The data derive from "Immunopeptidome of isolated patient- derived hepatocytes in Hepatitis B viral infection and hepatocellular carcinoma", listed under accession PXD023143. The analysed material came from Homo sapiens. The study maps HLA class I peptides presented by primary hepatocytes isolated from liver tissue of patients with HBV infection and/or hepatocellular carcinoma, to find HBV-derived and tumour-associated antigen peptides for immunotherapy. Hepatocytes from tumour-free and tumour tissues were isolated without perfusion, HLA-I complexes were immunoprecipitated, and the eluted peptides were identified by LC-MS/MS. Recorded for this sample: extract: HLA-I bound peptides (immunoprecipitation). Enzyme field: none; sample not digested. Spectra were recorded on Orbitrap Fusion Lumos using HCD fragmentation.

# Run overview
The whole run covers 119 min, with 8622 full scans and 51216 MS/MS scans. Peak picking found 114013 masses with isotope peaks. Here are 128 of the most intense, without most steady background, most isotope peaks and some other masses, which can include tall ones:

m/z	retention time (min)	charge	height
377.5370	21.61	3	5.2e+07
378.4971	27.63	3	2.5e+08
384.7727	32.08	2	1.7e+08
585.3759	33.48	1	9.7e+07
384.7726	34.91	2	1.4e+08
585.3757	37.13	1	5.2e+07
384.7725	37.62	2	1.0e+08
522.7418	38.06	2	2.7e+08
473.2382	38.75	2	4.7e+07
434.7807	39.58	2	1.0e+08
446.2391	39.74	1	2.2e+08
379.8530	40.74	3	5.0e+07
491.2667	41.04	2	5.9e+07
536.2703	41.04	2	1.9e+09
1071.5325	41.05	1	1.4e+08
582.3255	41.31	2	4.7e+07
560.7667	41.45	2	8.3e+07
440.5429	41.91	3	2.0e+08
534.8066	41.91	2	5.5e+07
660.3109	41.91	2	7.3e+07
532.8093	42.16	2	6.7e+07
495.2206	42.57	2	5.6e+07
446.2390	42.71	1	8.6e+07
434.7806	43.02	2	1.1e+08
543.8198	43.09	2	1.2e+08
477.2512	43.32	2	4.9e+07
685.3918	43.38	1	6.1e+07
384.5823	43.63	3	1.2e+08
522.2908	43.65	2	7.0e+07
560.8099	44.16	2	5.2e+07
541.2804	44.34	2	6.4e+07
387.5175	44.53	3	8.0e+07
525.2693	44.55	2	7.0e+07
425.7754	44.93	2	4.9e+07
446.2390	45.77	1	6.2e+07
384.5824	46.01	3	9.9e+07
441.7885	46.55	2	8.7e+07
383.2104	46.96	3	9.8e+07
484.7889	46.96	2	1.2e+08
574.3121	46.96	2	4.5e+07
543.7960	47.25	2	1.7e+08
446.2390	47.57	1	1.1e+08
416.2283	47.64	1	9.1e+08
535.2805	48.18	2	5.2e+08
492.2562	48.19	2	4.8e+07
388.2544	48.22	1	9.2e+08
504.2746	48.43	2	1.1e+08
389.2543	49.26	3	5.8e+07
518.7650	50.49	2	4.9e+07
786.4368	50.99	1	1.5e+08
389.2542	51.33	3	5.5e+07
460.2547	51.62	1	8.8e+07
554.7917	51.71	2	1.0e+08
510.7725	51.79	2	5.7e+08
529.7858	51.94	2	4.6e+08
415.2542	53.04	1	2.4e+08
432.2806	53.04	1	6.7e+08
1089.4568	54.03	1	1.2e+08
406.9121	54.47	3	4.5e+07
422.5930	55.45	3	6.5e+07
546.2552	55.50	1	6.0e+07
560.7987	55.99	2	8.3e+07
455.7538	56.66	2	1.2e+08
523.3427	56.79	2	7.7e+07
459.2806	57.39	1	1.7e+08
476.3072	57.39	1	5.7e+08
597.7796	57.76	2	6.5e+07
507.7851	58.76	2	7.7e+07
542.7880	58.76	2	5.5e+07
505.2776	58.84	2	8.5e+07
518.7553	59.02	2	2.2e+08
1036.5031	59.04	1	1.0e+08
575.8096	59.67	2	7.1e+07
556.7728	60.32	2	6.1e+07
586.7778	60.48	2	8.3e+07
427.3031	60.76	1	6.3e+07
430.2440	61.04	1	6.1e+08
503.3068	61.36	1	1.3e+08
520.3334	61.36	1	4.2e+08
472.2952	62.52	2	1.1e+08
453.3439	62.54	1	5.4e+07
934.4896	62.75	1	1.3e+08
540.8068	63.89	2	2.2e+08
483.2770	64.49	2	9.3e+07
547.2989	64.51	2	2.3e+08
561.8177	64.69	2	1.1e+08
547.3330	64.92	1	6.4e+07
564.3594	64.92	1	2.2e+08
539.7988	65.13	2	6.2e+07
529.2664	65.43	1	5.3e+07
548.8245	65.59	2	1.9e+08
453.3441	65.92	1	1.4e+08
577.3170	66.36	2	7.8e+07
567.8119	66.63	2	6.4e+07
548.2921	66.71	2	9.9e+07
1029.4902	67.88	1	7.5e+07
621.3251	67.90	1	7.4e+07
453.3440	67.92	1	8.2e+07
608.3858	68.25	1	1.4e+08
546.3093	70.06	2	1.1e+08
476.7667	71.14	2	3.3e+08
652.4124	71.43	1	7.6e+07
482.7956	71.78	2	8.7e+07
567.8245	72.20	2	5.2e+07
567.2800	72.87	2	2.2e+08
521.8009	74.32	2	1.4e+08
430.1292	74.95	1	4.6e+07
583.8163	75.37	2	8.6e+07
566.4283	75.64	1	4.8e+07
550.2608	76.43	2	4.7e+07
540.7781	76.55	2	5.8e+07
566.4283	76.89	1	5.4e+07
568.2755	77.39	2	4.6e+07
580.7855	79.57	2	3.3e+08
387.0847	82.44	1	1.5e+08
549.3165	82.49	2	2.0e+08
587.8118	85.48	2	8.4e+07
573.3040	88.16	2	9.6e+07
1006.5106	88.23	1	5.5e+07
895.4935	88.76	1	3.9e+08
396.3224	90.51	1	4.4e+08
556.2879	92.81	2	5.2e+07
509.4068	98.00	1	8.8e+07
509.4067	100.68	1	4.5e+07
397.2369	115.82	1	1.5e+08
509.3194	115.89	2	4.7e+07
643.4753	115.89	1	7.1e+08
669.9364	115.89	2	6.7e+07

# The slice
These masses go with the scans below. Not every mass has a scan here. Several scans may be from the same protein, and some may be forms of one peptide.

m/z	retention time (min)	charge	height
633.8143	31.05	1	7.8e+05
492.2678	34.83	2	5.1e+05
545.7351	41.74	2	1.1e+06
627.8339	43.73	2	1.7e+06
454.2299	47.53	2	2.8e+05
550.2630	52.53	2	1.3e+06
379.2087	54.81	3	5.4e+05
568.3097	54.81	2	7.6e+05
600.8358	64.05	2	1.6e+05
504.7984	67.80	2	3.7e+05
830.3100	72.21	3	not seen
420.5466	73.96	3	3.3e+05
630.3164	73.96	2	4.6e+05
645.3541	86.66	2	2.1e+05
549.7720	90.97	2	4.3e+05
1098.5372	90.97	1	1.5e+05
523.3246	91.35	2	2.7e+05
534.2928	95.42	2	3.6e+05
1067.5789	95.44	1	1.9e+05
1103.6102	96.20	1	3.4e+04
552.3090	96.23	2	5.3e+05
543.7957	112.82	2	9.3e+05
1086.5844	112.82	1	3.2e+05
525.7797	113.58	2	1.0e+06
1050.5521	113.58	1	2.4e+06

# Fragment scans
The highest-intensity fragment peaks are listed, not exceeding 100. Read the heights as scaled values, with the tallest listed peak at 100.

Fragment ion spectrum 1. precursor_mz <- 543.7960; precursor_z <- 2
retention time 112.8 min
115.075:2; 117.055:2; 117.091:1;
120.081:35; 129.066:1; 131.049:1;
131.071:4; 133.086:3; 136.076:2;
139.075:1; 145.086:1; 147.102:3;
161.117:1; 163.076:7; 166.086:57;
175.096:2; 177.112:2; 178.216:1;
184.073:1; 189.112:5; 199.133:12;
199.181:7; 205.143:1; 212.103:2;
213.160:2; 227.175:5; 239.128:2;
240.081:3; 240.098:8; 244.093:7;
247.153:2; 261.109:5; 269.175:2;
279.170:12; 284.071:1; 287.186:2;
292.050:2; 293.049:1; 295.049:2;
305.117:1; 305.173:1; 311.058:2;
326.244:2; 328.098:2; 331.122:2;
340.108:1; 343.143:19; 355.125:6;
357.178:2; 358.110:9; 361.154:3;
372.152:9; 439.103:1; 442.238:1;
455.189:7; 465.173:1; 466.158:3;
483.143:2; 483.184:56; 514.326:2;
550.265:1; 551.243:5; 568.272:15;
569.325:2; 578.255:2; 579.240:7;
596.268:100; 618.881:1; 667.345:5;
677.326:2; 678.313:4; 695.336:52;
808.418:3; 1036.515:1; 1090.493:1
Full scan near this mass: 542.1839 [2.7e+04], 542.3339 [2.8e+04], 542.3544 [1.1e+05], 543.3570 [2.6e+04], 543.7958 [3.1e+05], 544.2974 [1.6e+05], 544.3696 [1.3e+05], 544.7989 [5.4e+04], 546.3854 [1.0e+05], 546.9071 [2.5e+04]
Top candidate: (-17.03)-QQDQLVLIF 99%
Protein: Ubiquilin-4 (UBQLN4, Q9NRR5)
Annotation: immonium F = 120.08, y1 = 166.09, internal-LI-28 = 199.18, a2 = 212.10, internal-LV = 213.16, internal-LI = 227.18, b2 = 240.10, internal-QD = 244.09, y2 = 279.17, internal-LVL = 326.24, b3 = 355.13, internal-DQL = 357.18, internal-QDQ = 372.15, a4 = 455.19, b4-18 = 465.17, b4-17 = 466.16, b4 = 483.18, a5 = 568.27, b5-18 = 578.26, b5-17 = 579.24, b5 = 596.27, a6 = 667.35, b6-18 = 677.33, b6-17 = 678.31, b6 = 695.34, b7 = 808.42

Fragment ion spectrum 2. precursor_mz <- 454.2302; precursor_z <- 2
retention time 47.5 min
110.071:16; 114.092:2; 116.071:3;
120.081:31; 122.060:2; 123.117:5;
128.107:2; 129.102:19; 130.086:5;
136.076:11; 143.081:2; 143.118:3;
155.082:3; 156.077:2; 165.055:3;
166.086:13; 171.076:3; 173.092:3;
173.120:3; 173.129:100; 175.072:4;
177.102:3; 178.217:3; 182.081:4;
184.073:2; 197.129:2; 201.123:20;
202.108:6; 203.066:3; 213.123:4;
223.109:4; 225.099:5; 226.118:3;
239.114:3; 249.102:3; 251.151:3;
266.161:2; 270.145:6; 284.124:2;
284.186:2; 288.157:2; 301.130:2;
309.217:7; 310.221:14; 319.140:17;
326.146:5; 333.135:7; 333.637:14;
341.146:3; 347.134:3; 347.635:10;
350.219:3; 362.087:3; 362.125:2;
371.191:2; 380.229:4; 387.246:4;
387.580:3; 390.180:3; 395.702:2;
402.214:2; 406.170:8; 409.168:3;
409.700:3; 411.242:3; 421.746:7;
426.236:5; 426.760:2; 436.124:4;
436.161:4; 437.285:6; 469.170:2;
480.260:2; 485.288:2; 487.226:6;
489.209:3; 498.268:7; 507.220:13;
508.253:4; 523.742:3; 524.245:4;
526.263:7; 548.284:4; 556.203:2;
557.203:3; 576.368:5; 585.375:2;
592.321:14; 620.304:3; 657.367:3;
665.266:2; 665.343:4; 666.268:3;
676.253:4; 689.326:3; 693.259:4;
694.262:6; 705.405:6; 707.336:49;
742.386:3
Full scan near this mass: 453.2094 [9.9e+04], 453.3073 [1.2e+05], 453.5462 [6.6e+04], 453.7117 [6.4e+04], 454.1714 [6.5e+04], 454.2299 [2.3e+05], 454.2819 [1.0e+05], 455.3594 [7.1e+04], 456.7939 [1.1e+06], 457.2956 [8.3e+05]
Top candidate: SISITSHY 95%
Protein: Peptidyl-prolyl cis-trans isomerase FKBP9 (FKBP9, O95302)
Annotation: immonium H = 110.07, immonium Y = 136.08, a2 = 173.13, y1 = 182.08, b2 = 201.12, b3-18 = 270.15, b3 = 288.16, y2-18 = 301.13, y2 = 319.14, internal-TSH = 326.15, y3 = 406.17, y4-18 = 489.21, y4 = 507.22, y5 = 620.30, y6-18 = 689.33, y6 = 707.34

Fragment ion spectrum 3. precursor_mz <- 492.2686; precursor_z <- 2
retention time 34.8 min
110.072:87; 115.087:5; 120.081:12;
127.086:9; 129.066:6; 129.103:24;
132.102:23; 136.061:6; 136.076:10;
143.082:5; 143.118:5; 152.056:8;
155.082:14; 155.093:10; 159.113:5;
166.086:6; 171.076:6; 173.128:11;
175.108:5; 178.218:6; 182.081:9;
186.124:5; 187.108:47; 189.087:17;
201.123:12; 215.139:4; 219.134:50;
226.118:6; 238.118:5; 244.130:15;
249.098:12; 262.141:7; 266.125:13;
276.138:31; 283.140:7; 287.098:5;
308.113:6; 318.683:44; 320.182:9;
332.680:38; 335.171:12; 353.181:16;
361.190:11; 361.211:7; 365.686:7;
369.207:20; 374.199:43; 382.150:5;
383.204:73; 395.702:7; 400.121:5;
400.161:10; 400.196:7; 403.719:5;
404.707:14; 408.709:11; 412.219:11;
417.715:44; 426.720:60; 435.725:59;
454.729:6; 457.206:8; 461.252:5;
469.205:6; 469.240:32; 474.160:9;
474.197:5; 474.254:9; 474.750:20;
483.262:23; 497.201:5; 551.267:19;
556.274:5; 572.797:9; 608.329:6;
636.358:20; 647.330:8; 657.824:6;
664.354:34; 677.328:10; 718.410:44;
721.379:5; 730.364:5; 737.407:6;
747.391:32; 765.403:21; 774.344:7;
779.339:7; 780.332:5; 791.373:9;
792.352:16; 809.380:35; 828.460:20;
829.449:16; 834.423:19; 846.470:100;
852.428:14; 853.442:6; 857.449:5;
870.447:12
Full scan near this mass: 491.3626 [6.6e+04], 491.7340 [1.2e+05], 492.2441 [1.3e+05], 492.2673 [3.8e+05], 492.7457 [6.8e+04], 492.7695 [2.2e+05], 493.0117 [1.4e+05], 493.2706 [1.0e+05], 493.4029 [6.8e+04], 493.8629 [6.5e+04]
Top candidate: HQREITSL 99%
Protein: CAP-Gly domain-containing linker protein 1 (CLIP1, P30622)
Annotation: immonium H = 110.07, y1 = 132.10, internal-TS-18 = 171.08, internal-TS = 189.09, y2-18 = 201.12, internal-IT = 215.14, y2 = 219.13, b2-17 = 249.10, b2 = 266.13, b4^2 = 276.14, y3 = 320.18, b5^2 = 332.68, b6-18^2 = 374.20, b6^2 = 383.20, b7-18^2 = 417.72, b7^2 = 426.72, prec-18^2 = 483.26, b4 = 551.27, a5 = 636.36, b5-17 = 647.33, b5 = 664.35, y6 = 718.41, a6 = 737.41, b6-18 = 747.39, b6 = 765.40, y7-18 = 828.46, y7-17 = 829.45, b7-18 = 834.42, y7 = 846.47, b7 = 852.43

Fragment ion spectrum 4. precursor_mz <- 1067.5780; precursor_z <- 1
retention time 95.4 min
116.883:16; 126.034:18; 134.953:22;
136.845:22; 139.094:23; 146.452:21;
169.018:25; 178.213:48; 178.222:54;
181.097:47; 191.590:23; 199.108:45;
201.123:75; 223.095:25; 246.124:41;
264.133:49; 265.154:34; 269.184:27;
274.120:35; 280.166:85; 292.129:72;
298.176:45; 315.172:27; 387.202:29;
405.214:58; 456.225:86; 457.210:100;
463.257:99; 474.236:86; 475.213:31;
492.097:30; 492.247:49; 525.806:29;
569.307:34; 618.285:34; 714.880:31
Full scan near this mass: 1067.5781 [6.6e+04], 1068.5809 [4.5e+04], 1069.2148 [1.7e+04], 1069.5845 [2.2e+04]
Top candidate: QYLSLPTVF 99%
Protein: UDP-glucuronosyltransferase 1A1 (UGT1A1, P22309)
Annotation: a2 = 264.13, y2 = 265.15, internal-SLP-18 = 280.17, b2 = 292.13, internal-SLP = 298.18, b3 = 405.21, y4 = 463.26, b4-18 = 474.24, b4 = 492.25

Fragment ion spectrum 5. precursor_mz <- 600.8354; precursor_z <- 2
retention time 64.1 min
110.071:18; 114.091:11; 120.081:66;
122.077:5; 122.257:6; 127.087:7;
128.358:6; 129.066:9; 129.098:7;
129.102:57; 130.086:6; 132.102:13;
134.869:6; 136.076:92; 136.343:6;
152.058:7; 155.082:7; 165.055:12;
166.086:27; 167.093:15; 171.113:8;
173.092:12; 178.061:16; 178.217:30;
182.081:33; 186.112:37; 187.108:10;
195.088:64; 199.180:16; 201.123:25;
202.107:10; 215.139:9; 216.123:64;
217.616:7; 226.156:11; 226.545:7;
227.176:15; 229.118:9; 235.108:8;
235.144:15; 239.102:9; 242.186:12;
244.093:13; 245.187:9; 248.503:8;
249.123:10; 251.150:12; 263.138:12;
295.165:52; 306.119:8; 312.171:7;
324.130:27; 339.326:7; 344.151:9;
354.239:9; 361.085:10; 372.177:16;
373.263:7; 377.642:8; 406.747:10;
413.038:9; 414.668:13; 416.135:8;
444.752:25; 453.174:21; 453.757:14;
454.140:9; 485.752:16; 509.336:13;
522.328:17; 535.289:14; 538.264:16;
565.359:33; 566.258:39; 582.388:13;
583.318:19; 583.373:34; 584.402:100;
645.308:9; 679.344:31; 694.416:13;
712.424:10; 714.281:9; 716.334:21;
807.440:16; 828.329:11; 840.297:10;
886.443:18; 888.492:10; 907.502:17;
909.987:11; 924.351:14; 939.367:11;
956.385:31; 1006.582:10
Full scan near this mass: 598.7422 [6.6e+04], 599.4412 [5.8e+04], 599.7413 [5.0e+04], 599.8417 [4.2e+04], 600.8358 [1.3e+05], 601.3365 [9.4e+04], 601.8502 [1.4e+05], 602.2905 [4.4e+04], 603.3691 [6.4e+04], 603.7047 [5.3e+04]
Top candidate: GHEEIIKVYL 99%
Protein: Tuftelin (TUFT1, Q9NNX1)
Annotation: immonium H = 110.07, y1-18 = 114.09, y1 = 132.10, immonium Y = 136.08, a2 = 167.09, b2 = 195.09, y2 = 295.17, b3-18 = 306.12, b3 = 324.13, internal-EEI = 372.18, b8-18^2 = 444.75, b4 = 453.17, b8^2 = 453.76, y4 = 522.33, b9^2 = 535.29, a5 = 538.26, b5 = 566.26, b6 = 679.34, b7 = 807.44, b8-18 = 888.49, y8 = 1006.58

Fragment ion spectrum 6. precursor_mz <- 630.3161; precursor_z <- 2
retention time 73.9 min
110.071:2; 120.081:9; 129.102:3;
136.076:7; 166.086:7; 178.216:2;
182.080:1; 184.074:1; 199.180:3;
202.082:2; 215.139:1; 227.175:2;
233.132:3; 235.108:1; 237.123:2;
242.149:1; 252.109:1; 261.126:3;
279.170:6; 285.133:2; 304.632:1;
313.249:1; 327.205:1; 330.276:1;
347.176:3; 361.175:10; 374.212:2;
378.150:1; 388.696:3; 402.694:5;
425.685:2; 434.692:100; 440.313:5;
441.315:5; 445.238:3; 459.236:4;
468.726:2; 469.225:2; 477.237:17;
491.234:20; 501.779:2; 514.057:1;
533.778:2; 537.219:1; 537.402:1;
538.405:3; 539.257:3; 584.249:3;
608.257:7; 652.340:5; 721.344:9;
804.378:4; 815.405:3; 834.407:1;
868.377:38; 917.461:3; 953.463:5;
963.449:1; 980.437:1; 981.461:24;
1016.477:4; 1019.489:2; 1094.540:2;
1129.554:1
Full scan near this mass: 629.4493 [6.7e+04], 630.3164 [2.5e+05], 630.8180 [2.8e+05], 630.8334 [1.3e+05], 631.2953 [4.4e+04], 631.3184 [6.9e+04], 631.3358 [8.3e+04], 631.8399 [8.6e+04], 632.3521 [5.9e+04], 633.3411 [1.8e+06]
Top candidate: FHDHALM(+15.99)IIF 99%
Protein: Cytochrome c oxidase subunit 2 (MT-CO2, P00403)
Annotation: immonium H = 110.07, immonium F = 120.08, y1 = 166.09, internal-II-28 = 199.18, internal-II = 227.18, internal-LM(+15.99)-28 = 233.13, internal-LM(+15.99) = 261.13, y2 = 279.17, b2 = 285.13, b5^2 = 304.63, b6^2 = 361.18, internal-LM(+15.99)I = 374.21, b7-18^2 = 425.69, b7^2 = 434.69, internal-HALM(+15.99) = 469.23, b8^2 = 491.23, b4 = 537.22, b5 = 608.26, b6 = 721.34, b7-64 = 804.38, b7 = 868.38, b8-64 = 917.46, a8 = 953.46, b8-18 = 963.45, b8 = 981.46, b9 = 1094.54
Another precursor seems to contribute: NHSSLIYSNLL, 2+, precursor 630.83. Ions: b2 = 252.11, b5 = 539.26, b6 = 652.34, b7 = 815.41, b9 = 1016.48

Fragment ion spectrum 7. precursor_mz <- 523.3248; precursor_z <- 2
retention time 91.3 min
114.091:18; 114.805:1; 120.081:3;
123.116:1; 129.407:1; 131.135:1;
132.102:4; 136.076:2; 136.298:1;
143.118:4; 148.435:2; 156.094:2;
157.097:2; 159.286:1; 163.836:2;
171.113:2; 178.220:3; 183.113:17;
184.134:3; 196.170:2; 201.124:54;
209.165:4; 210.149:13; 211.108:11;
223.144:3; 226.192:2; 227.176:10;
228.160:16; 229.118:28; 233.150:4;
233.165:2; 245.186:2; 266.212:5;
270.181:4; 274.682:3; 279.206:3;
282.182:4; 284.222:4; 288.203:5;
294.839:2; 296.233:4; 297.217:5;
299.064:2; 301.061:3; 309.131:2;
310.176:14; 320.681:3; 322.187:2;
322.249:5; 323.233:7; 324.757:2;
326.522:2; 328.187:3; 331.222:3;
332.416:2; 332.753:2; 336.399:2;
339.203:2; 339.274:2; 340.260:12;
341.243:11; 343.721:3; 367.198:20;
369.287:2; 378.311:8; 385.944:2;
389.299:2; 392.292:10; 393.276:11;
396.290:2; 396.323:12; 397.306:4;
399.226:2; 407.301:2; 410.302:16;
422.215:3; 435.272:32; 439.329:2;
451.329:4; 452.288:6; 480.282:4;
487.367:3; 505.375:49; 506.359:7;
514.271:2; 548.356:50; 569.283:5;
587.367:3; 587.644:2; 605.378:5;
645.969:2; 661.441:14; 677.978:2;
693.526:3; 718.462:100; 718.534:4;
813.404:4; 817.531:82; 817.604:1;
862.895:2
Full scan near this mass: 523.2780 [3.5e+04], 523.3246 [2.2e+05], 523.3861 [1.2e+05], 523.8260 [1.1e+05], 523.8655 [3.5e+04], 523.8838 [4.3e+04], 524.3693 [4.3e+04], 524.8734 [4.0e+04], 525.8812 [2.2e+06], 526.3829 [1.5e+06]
Top candidate: EVVGLIFRL 99%
Protein: Outer mitochondrial transmembrane helix translocase (ATAD1, Q8NBU5)
Annotation: y1-18 = 114.09, immonium F = 120.08, y1 = 132.10, internal-GL-28 = 143.12, internal-VG = 157.10, internal-GL = 171.11, a2 = 201.12, b2-18 = 211.11, internal-LI = 227.18, b2 = 229.12, internal-VGL = 270.18, y4^2 = 274.68, y2 = 288.20, b3-18 = 310.18, b3 = 328.19, y5^2 = 331.22, b4-18 = 367.20, y3 = 435.27, b5-18 = 480.28, y4 = 548.36, y5 = 661.44, y6 = 718.46, y7 = 817.53

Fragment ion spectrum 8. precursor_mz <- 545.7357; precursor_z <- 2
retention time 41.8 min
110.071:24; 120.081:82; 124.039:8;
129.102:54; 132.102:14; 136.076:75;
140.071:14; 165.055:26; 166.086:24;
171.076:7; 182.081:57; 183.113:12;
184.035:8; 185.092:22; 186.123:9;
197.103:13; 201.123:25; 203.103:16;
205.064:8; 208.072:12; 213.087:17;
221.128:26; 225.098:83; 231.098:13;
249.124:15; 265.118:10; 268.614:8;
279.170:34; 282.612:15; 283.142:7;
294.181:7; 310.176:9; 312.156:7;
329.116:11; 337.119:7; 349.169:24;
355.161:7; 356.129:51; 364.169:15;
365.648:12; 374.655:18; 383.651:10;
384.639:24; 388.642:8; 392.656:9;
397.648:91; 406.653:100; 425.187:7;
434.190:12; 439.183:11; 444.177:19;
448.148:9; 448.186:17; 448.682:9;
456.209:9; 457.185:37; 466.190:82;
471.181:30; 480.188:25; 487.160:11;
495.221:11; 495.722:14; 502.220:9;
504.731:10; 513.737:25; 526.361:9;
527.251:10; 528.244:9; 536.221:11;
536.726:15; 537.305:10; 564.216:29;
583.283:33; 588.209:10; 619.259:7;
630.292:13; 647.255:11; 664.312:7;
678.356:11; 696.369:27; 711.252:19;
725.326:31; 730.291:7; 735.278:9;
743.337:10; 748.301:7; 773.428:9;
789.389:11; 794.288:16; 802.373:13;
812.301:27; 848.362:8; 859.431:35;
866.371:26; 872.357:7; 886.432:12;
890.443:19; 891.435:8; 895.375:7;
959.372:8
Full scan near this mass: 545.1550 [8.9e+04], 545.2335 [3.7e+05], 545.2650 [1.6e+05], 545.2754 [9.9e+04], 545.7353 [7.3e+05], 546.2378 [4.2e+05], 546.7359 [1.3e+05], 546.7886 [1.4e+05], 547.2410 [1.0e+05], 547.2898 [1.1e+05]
Top candidate: SHSDHM(+15.99)TFL 99%
Protein: UDP-glucuronosyltransferase 1A1 (UGT1A1, P22309)
Annotation: immonium H = 110.07, immonium F = 120.08, y1 = 132.10, a2 = 197.10, b2 = 225.10, y2 = 279.17, b5^2 = 282.61, b6^2 = 356.13, b7-18^2 = 397.65, b7^2 = 406.65, b8-18^2 = 471.18, b8^2 = 480.19, internal-SDHM(+15.99) = 487.16, y8^2 = 502.22, prec-64^2 = 513.74, y4 = 527.25, a5 = 536.22, prec-18^2 = 536.73, b5 = 564.22, b6-64 = 647.26, y5 = 664.31, b6 = 711.25, b7-64 = 748.30, b7-18 = 794.29, y7-64 = 802.37, b7 = 812.30, y7-18 = 848.36, y7 = 866.37, b8-64 = 895.38, b8 = 959.37

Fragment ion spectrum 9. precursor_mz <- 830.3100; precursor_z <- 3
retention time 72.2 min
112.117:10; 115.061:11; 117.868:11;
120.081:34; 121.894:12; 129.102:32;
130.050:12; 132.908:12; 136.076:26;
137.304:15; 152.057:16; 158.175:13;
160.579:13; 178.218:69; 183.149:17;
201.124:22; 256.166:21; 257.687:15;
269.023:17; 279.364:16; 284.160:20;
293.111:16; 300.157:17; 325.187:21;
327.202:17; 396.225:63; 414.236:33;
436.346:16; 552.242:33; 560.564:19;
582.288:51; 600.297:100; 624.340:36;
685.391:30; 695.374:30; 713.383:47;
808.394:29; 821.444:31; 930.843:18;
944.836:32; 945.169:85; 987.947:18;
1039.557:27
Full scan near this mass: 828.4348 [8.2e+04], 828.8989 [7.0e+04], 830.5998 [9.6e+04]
Top candidate: unassigned

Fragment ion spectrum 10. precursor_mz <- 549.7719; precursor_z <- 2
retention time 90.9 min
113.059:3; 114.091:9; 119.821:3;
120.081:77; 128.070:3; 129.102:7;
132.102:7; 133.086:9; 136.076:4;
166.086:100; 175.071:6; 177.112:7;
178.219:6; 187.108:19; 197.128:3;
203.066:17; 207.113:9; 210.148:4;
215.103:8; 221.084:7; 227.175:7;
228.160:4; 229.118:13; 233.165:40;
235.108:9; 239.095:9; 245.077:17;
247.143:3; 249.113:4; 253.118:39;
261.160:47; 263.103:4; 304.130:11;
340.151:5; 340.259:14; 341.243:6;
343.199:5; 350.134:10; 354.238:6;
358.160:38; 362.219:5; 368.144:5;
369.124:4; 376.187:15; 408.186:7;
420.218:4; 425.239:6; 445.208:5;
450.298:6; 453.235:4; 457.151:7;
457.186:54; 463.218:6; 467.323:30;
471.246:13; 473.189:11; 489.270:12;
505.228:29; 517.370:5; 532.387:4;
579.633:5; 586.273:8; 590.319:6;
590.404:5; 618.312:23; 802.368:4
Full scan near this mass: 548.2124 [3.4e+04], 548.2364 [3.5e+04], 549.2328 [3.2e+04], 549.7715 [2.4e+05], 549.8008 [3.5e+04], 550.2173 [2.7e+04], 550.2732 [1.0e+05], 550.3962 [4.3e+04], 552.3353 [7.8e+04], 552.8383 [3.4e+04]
Top candidate: IFIDEIDSF 95%
Protein: Outer mitochondrial transmembrane helix translocase (ATAD1, Q8NBU5)
Annotation: immonium F = 120.08, y1 = 166.09, internal-DS-28 = 175.07, internal-DS = 203.07, internal-ID = 229.12, a2 = 233.17, y2-18 = 235.11, internal-DE = 245.08, y2 = 253.12, b2 = 261.16, internal-IDE-18 = 340.15, y3-18 = 350.13, internal-IDE = 358.16, y3 = 368.14, internal-FID = 376.19, y4-18 = 463.22, internal-IDEI = 471.25, internal-DEID = 473.19, b4 = 489.27, internal-FIDE = 505.23, a5 = 590.32, b5 = 618.31

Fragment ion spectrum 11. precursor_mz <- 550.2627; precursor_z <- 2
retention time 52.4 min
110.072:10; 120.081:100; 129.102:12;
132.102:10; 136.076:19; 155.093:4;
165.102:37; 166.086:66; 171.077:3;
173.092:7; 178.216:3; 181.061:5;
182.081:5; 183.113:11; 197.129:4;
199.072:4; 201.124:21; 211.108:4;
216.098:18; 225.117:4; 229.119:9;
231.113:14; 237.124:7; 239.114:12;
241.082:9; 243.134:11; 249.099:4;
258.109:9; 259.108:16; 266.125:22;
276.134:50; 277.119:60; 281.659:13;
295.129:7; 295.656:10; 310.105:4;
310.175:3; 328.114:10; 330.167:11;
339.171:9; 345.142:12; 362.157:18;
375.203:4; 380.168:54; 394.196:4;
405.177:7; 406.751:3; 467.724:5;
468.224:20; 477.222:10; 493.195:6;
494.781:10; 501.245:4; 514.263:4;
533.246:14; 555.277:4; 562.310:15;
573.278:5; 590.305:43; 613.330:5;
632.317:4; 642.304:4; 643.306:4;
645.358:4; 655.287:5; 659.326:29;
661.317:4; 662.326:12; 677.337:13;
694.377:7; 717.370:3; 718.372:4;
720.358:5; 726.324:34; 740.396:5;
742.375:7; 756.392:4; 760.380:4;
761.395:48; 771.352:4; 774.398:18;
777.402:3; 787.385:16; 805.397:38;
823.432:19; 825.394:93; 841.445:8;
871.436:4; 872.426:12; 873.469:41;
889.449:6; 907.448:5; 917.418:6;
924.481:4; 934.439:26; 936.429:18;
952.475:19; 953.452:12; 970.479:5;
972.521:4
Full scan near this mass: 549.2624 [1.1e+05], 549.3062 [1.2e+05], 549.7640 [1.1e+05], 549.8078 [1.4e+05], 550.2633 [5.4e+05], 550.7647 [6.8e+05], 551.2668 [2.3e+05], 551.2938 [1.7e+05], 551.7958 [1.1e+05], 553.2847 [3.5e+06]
Top candidate: HQNPLSQEF 99%
Protein: UDP-glucuronosyltransferase 1A1 (UGT1A1, P22309)
Annotation: immonium H = 110.07, immonium F = 120.08, y1 = 166.09, internal-LS-18 = 183.11, internal-LS = 201.12, internal-SQ = 216.10, b4^2 = 239.11, b2-17 = 249.10, internal-QE = 258.11, b2 = 266.13, y2-18 = 277.12, y2 = 295.13, b5^2 = 295.66, b6-18^2 = 330.17, b6^2 = 339.17, internal-SQE = 345.14, b3-18 = 362.16, b3 = 380.17, b7-18^2 = 394.20, y3-18 = 405.18, b8^2 = 467.72, b4 = 477.22, y4-17 = 493.20, internal-PLSQE = 555.28, a5 = 562.31, b5-17 = 573.28, b5 = 590.31, b6-18 = 659.33, b6 = 677.34, y6 = 720.36, a7 = 777.40, b7-18 = 787.39, b7 = 805.40, b8-17 = 917.42, b8 = 934.44

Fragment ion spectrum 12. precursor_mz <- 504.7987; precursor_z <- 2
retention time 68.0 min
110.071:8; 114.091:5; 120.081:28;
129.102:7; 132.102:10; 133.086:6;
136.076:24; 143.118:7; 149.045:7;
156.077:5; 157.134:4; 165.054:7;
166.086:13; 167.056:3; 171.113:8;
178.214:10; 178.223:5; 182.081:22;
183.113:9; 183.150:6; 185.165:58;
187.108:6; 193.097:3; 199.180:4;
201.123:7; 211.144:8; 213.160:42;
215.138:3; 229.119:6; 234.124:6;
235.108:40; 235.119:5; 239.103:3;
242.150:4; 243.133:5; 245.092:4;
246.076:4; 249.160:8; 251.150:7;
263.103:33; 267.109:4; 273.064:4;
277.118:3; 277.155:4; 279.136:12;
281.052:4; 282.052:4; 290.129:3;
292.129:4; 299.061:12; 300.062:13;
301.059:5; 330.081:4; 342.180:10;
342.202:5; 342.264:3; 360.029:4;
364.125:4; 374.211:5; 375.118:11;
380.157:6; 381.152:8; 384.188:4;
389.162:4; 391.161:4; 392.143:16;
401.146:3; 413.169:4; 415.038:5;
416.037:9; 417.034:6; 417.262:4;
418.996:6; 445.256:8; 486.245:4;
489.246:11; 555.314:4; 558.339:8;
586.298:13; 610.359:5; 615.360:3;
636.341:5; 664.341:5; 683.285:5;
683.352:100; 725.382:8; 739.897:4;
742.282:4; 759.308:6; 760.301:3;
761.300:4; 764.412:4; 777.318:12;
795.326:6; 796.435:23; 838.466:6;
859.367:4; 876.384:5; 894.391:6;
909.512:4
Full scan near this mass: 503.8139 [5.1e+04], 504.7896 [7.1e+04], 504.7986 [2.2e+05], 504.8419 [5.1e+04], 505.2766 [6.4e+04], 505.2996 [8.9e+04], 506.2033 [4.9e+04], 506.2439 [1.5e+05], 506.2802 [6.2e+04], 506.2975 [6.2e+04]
Top candidate: VIIPPHLGY 99%
Protein: Peptidyl-prolyl cis-trans isomerase FKBP9 (FKBP9, O95302) (or a close relative)
Annotation: immonium H = 110.07, immonium Y = 136.08, y1 = 182.08, a2 = 185.17, b2 = 213.16, y2 = 239.10, y6^2 = 342.18, internal-IPPH = 445.26, y4 = 489.25, y5 = 586.30, y6 = 683.35, y7 = 796.44, y8 = 909.51

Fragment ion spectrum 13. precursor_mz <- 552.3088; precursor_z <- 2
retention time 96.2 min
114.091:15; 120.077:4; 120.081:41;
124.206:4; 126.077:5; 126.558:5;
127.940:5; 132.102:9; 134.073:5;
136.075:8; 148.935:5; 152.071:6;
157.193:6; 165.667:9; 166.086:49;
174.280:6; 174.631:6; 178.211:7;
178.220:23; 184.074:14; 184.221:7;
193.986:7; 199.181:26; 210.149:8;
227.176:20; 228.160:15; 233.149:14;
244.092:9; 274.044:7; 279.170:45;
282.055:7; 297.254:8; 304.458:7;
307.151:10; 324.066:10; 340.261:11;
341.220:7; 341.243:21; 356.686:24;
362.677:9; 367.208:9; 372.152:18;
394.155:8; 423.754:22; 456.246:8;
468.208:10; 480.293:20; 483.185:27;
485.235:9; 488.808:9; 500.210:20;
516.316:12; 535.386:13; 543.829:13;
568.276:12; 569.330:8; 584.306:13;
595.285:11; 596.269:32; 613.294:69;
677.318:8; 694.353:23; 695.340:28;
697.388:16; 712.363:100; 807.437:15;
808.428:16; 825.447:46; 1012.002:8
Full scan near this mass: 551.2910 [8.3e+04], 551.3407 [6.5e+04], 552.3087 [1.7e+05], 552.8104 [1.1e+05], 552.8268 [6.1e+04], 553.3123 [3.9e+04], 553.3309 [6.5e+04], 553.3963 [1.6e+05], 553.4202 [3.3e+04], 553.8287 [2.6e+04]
Relative to scan 1, the neutral mass is about 17.03 Da heavier. Shared peaks include scan 1's y1 and y2. Shifted by that mass: that scan's b3 to 372.15, b4 to 500.21, b5 to 613.29, b6 to 712.36, b7 to 825.45.
Top candidate: QQDQLVLIF 98%
Protein: Ubiquilin-4 (UBQLN4, Q9NRR5)
Annotation: immonium F = 120.08, y1 = 166.09, internal-LI-28 = 199.18, internal-LI = 227.18, internal-QD = 244.09, y2 = 279.17, internal-QLV = 341.22, b3 = 372.15, internal-DQLV = 456.25, b4-17 = 483.19, internal-QDQL = 485.24, b4 = 500.21, b5-18 = 595.29, b5-17 = 596.27, b5 = 613.29, b6-18 = 694.35, b6-17 = 695.34, b6 = 712.36, b7-18 = 807.44, b7 = 825.45

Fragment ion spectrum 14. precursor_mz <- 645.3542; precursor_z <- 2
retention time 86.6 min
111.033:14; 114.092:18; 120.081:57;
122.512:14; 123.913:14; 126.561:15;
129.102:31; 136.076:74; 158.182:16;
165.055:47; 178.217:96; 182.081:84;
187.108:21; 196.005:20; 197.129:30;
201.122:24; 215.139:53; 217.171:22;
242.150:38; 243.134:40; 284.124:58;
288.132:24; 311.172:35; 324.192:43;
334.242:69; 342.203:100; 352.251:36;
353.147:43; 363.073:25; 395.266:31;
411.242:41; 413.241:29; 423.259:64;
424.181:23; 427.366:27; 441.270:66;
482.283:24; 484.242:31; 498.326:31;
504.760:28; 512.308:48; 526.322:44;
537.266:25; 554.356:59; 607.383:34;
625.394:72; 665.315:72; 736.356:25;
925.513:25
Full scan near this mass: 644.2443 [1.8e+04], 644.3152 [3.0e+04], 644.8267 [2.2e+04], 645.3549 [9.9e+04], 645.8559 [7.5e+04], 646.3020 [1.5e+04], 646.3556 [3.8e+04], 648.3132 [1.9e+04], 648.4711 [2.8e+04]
Top candidate: EIVVLAPDASLY 98%
Protein: UDP-glucuronosyltransferase 1A1 (UGT1A1, P22309)
Annotation: immonium Y = 136.08, y1 = 182.08, internal-SL = 201.12, a2 = 215.14, b2 = 243.13, internal-APD = 284.12, b3-18 = 324.19, b3 = 342.20, b4-18 = 423.26, b4 = 441.27, internal-PDASL = 484.24, b5 = 554.36, b6-18 = 607.38, b6 = 625.39, y6 = 665.32, y7 = 736.36

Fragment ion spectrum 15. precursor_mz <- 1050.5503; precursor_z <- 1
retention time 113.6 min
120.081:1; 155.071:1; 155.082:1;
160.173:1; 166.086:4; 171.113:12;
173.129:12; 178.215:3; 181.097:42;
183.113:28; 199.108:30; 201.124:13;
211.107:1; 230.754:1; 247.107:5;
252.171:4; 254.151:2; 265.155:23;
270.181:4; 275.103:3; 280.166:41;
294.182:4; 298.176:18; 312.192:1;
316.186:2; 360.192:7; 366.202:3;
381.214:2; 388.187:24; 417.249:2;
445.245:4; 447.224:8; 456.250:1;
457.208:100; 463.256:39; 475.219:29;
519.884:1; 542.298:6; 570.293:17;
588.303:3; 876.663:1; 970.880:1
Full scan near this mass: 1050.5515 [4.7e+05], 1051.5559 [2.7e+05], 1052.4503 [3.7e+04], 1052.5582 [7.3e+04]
Relative to scan 4, this peptide measures about 17.03 Da lighter. Recurring here: that scan's y2 and y4. Moved by the same mass: scan 4's b2 to 275.10, b3 to 388.19, b4 to 475.22.
Top candidate: (-17.03)-QYLSLPTVF 99%
Protein: UDP-glucuronosyltransferase 1A1 (UGT1A1, P22309)
Annotation: immonium F = 120.08, y1 = 166.09, internal-PT-28 = 171.11, internal-LS-28 = 173.13, internal-PT-18 = 181.10, internal-LS-18 = 183.11, internal-PT = 199.11, internal-LS = 201.12, a2 = 247.11, y2 = 265.16, b2 = 275.10, internal-SLP-18 = 280.17, internal-LPT-18 = 294.18, internal-SLP = 298.18, internal-LPT = 312.19, a3 = 360.19, y3 = 366.20, b3 = 388.19, y4-18 = 445.25, a4 = 447.22, b4-18 = 457.21, y4 = 463.26, b4 = 475.22, b5-18 = 570.29, b5 = 588.30

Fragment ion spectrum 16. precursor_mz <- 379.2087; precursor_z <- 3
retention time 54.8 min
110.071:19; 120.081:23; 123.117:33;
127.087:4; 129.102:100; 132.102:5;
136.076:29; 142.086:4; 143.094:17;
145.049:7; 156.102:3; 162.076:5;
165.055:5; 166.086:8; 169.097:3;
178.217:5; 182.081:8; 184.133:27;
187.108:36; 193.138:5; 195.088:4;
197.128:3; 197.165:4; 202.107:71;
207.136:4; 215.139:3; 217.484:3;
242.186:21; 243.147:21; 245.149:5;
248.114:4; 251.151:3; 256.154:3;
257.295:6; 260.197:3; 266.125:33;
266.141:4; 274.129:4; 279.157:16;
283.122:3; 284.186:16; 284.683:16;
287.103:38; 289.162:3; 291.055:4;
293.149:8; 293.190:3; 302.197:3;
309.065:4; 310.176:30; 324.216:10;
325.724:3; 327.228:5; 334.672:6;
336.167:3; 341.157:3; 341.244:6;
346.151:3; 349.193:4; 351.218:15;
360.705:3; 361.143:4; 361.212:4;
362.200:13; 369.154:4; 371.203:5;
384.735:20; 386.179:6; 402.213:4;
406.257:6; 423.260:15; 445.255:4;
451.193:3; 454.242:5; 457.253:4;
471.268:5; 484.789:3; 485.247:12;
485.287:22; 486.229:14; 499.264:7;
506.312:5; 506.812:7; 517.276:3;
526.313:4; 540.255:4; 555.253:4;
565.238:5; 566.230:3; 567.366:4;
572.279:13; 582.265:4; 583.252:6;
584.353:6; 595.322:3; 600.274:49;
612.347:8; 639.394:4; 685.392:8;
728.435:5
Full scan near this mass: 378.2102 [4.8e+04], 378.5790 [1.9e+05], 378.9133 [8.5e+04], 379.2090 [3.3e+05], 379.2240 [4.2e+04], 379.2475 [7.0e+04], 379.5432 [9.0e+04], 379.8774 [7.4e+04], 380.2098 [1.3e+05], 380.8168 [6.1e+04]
Top candidate: DVRDNILKY 99%
Protein: Cadherin-2 (CDH2, P19022) (or a close relative)
Annotation: immonium Y = 136.08, y1 = 182.08, a2 = 187.11, y2-17 = 293.15, y2 = 310.18, b3 = 371.20, y3 = 423.26, b4 = 486.23, a5 = 572.28, b5-18 = 582.27, b5-17 = 583.25, b5 = 600.27

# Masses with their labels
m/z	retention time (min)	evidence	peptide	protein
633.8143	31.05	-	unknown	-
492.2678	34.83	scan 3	HQREITSL	CLIP1
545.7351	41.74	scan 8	SHSDHM(+15.99)TFL	UGT1A1
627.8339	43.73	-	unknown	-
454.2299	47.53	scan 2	SISITSHY	FKBP9
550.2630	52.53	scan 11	HQNPLSQEF	UGT1A1
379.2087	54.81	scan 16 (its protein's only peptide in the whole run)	DVRDNILKY	CDH2 (or a close relative) (rests on one peptide)
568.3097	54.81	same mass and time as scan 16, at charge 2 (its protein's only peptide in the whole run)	DVRDNILKY	CDH2 (or a close relative) (rests on one peptide)
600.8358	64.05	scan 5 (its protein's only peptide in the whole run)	GHEEIIKVYL	TUFT1 (rests on one peptide)
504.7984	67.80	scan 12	VIIPPHLGY	FKBP9 (or a close relative)
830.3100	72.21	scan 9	unknown	-
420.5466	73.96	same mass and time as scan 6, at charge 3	FHDHALM(+15.99)IIF	MT-CO2
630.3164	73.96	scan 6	FHDHALM(+15.99)IIF	MT-CO2
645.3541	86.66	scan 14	EIVVLAPDASLY	UGT1A1
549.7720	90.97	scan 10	IFIDEIDSF	ATAD1
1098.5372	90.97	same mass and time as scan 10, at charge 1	IFIDEIDSF	ATAD1
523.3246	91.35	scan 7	EVVGLIFRL	ATAD1
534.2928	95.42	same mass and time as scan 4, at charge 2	QYLSLPTVF	UGT1A1
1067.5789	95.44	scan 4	QYLSLPTVF	UGT1A1
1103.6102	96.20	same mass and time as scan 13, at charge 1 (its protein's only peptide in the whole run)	QQDQLVLIF	UBQLN4 (rests on one peptide)
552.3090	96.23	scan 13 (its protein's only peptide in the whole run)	QQDQLVLIF	UBQLN4 (rests on one peptide)
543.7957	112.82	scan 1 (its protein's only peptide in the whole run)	(-17.03)-QQDQLVLIF	UBQLN4 (rests on one peptide)
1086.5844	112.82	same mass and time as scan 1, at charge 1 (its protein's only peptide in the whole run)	(-17.03)-QQDQLVLIF	UBQLN4 (rests on one peptide)
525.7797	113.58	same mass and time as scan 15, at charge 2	(-17.03)-QYLSLPTVF	UGT1A1
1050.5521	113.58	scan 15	(-17.03)-QYLSLPTVF	UGT1A1

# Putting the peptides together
- Scans 2 and 12: 2 peptides of Peptidyl-prolyl cis-trans isomerase FKBP9 (FKBP9, O95302). These scans cover residues 370-377 and 444-452 of its 570 residues. 1 of the peptides could also come from a close relative.
- Scans 4, 8, 11, 14 and 15: 4 peptides of UDP-glucuronosyltransferase 1A1 (UGT1A1, P22309). These scans cover residues 56-67, 162-170, 199-207 and 282-290 of its 533 residues.
- Scans 7 and 10: 2 peptides of Outer mitochondrial transmembrane helix translocase (ATAD1, Q8NBU5). These scans cover residues 15-23 and 189-197 of its 361 residues.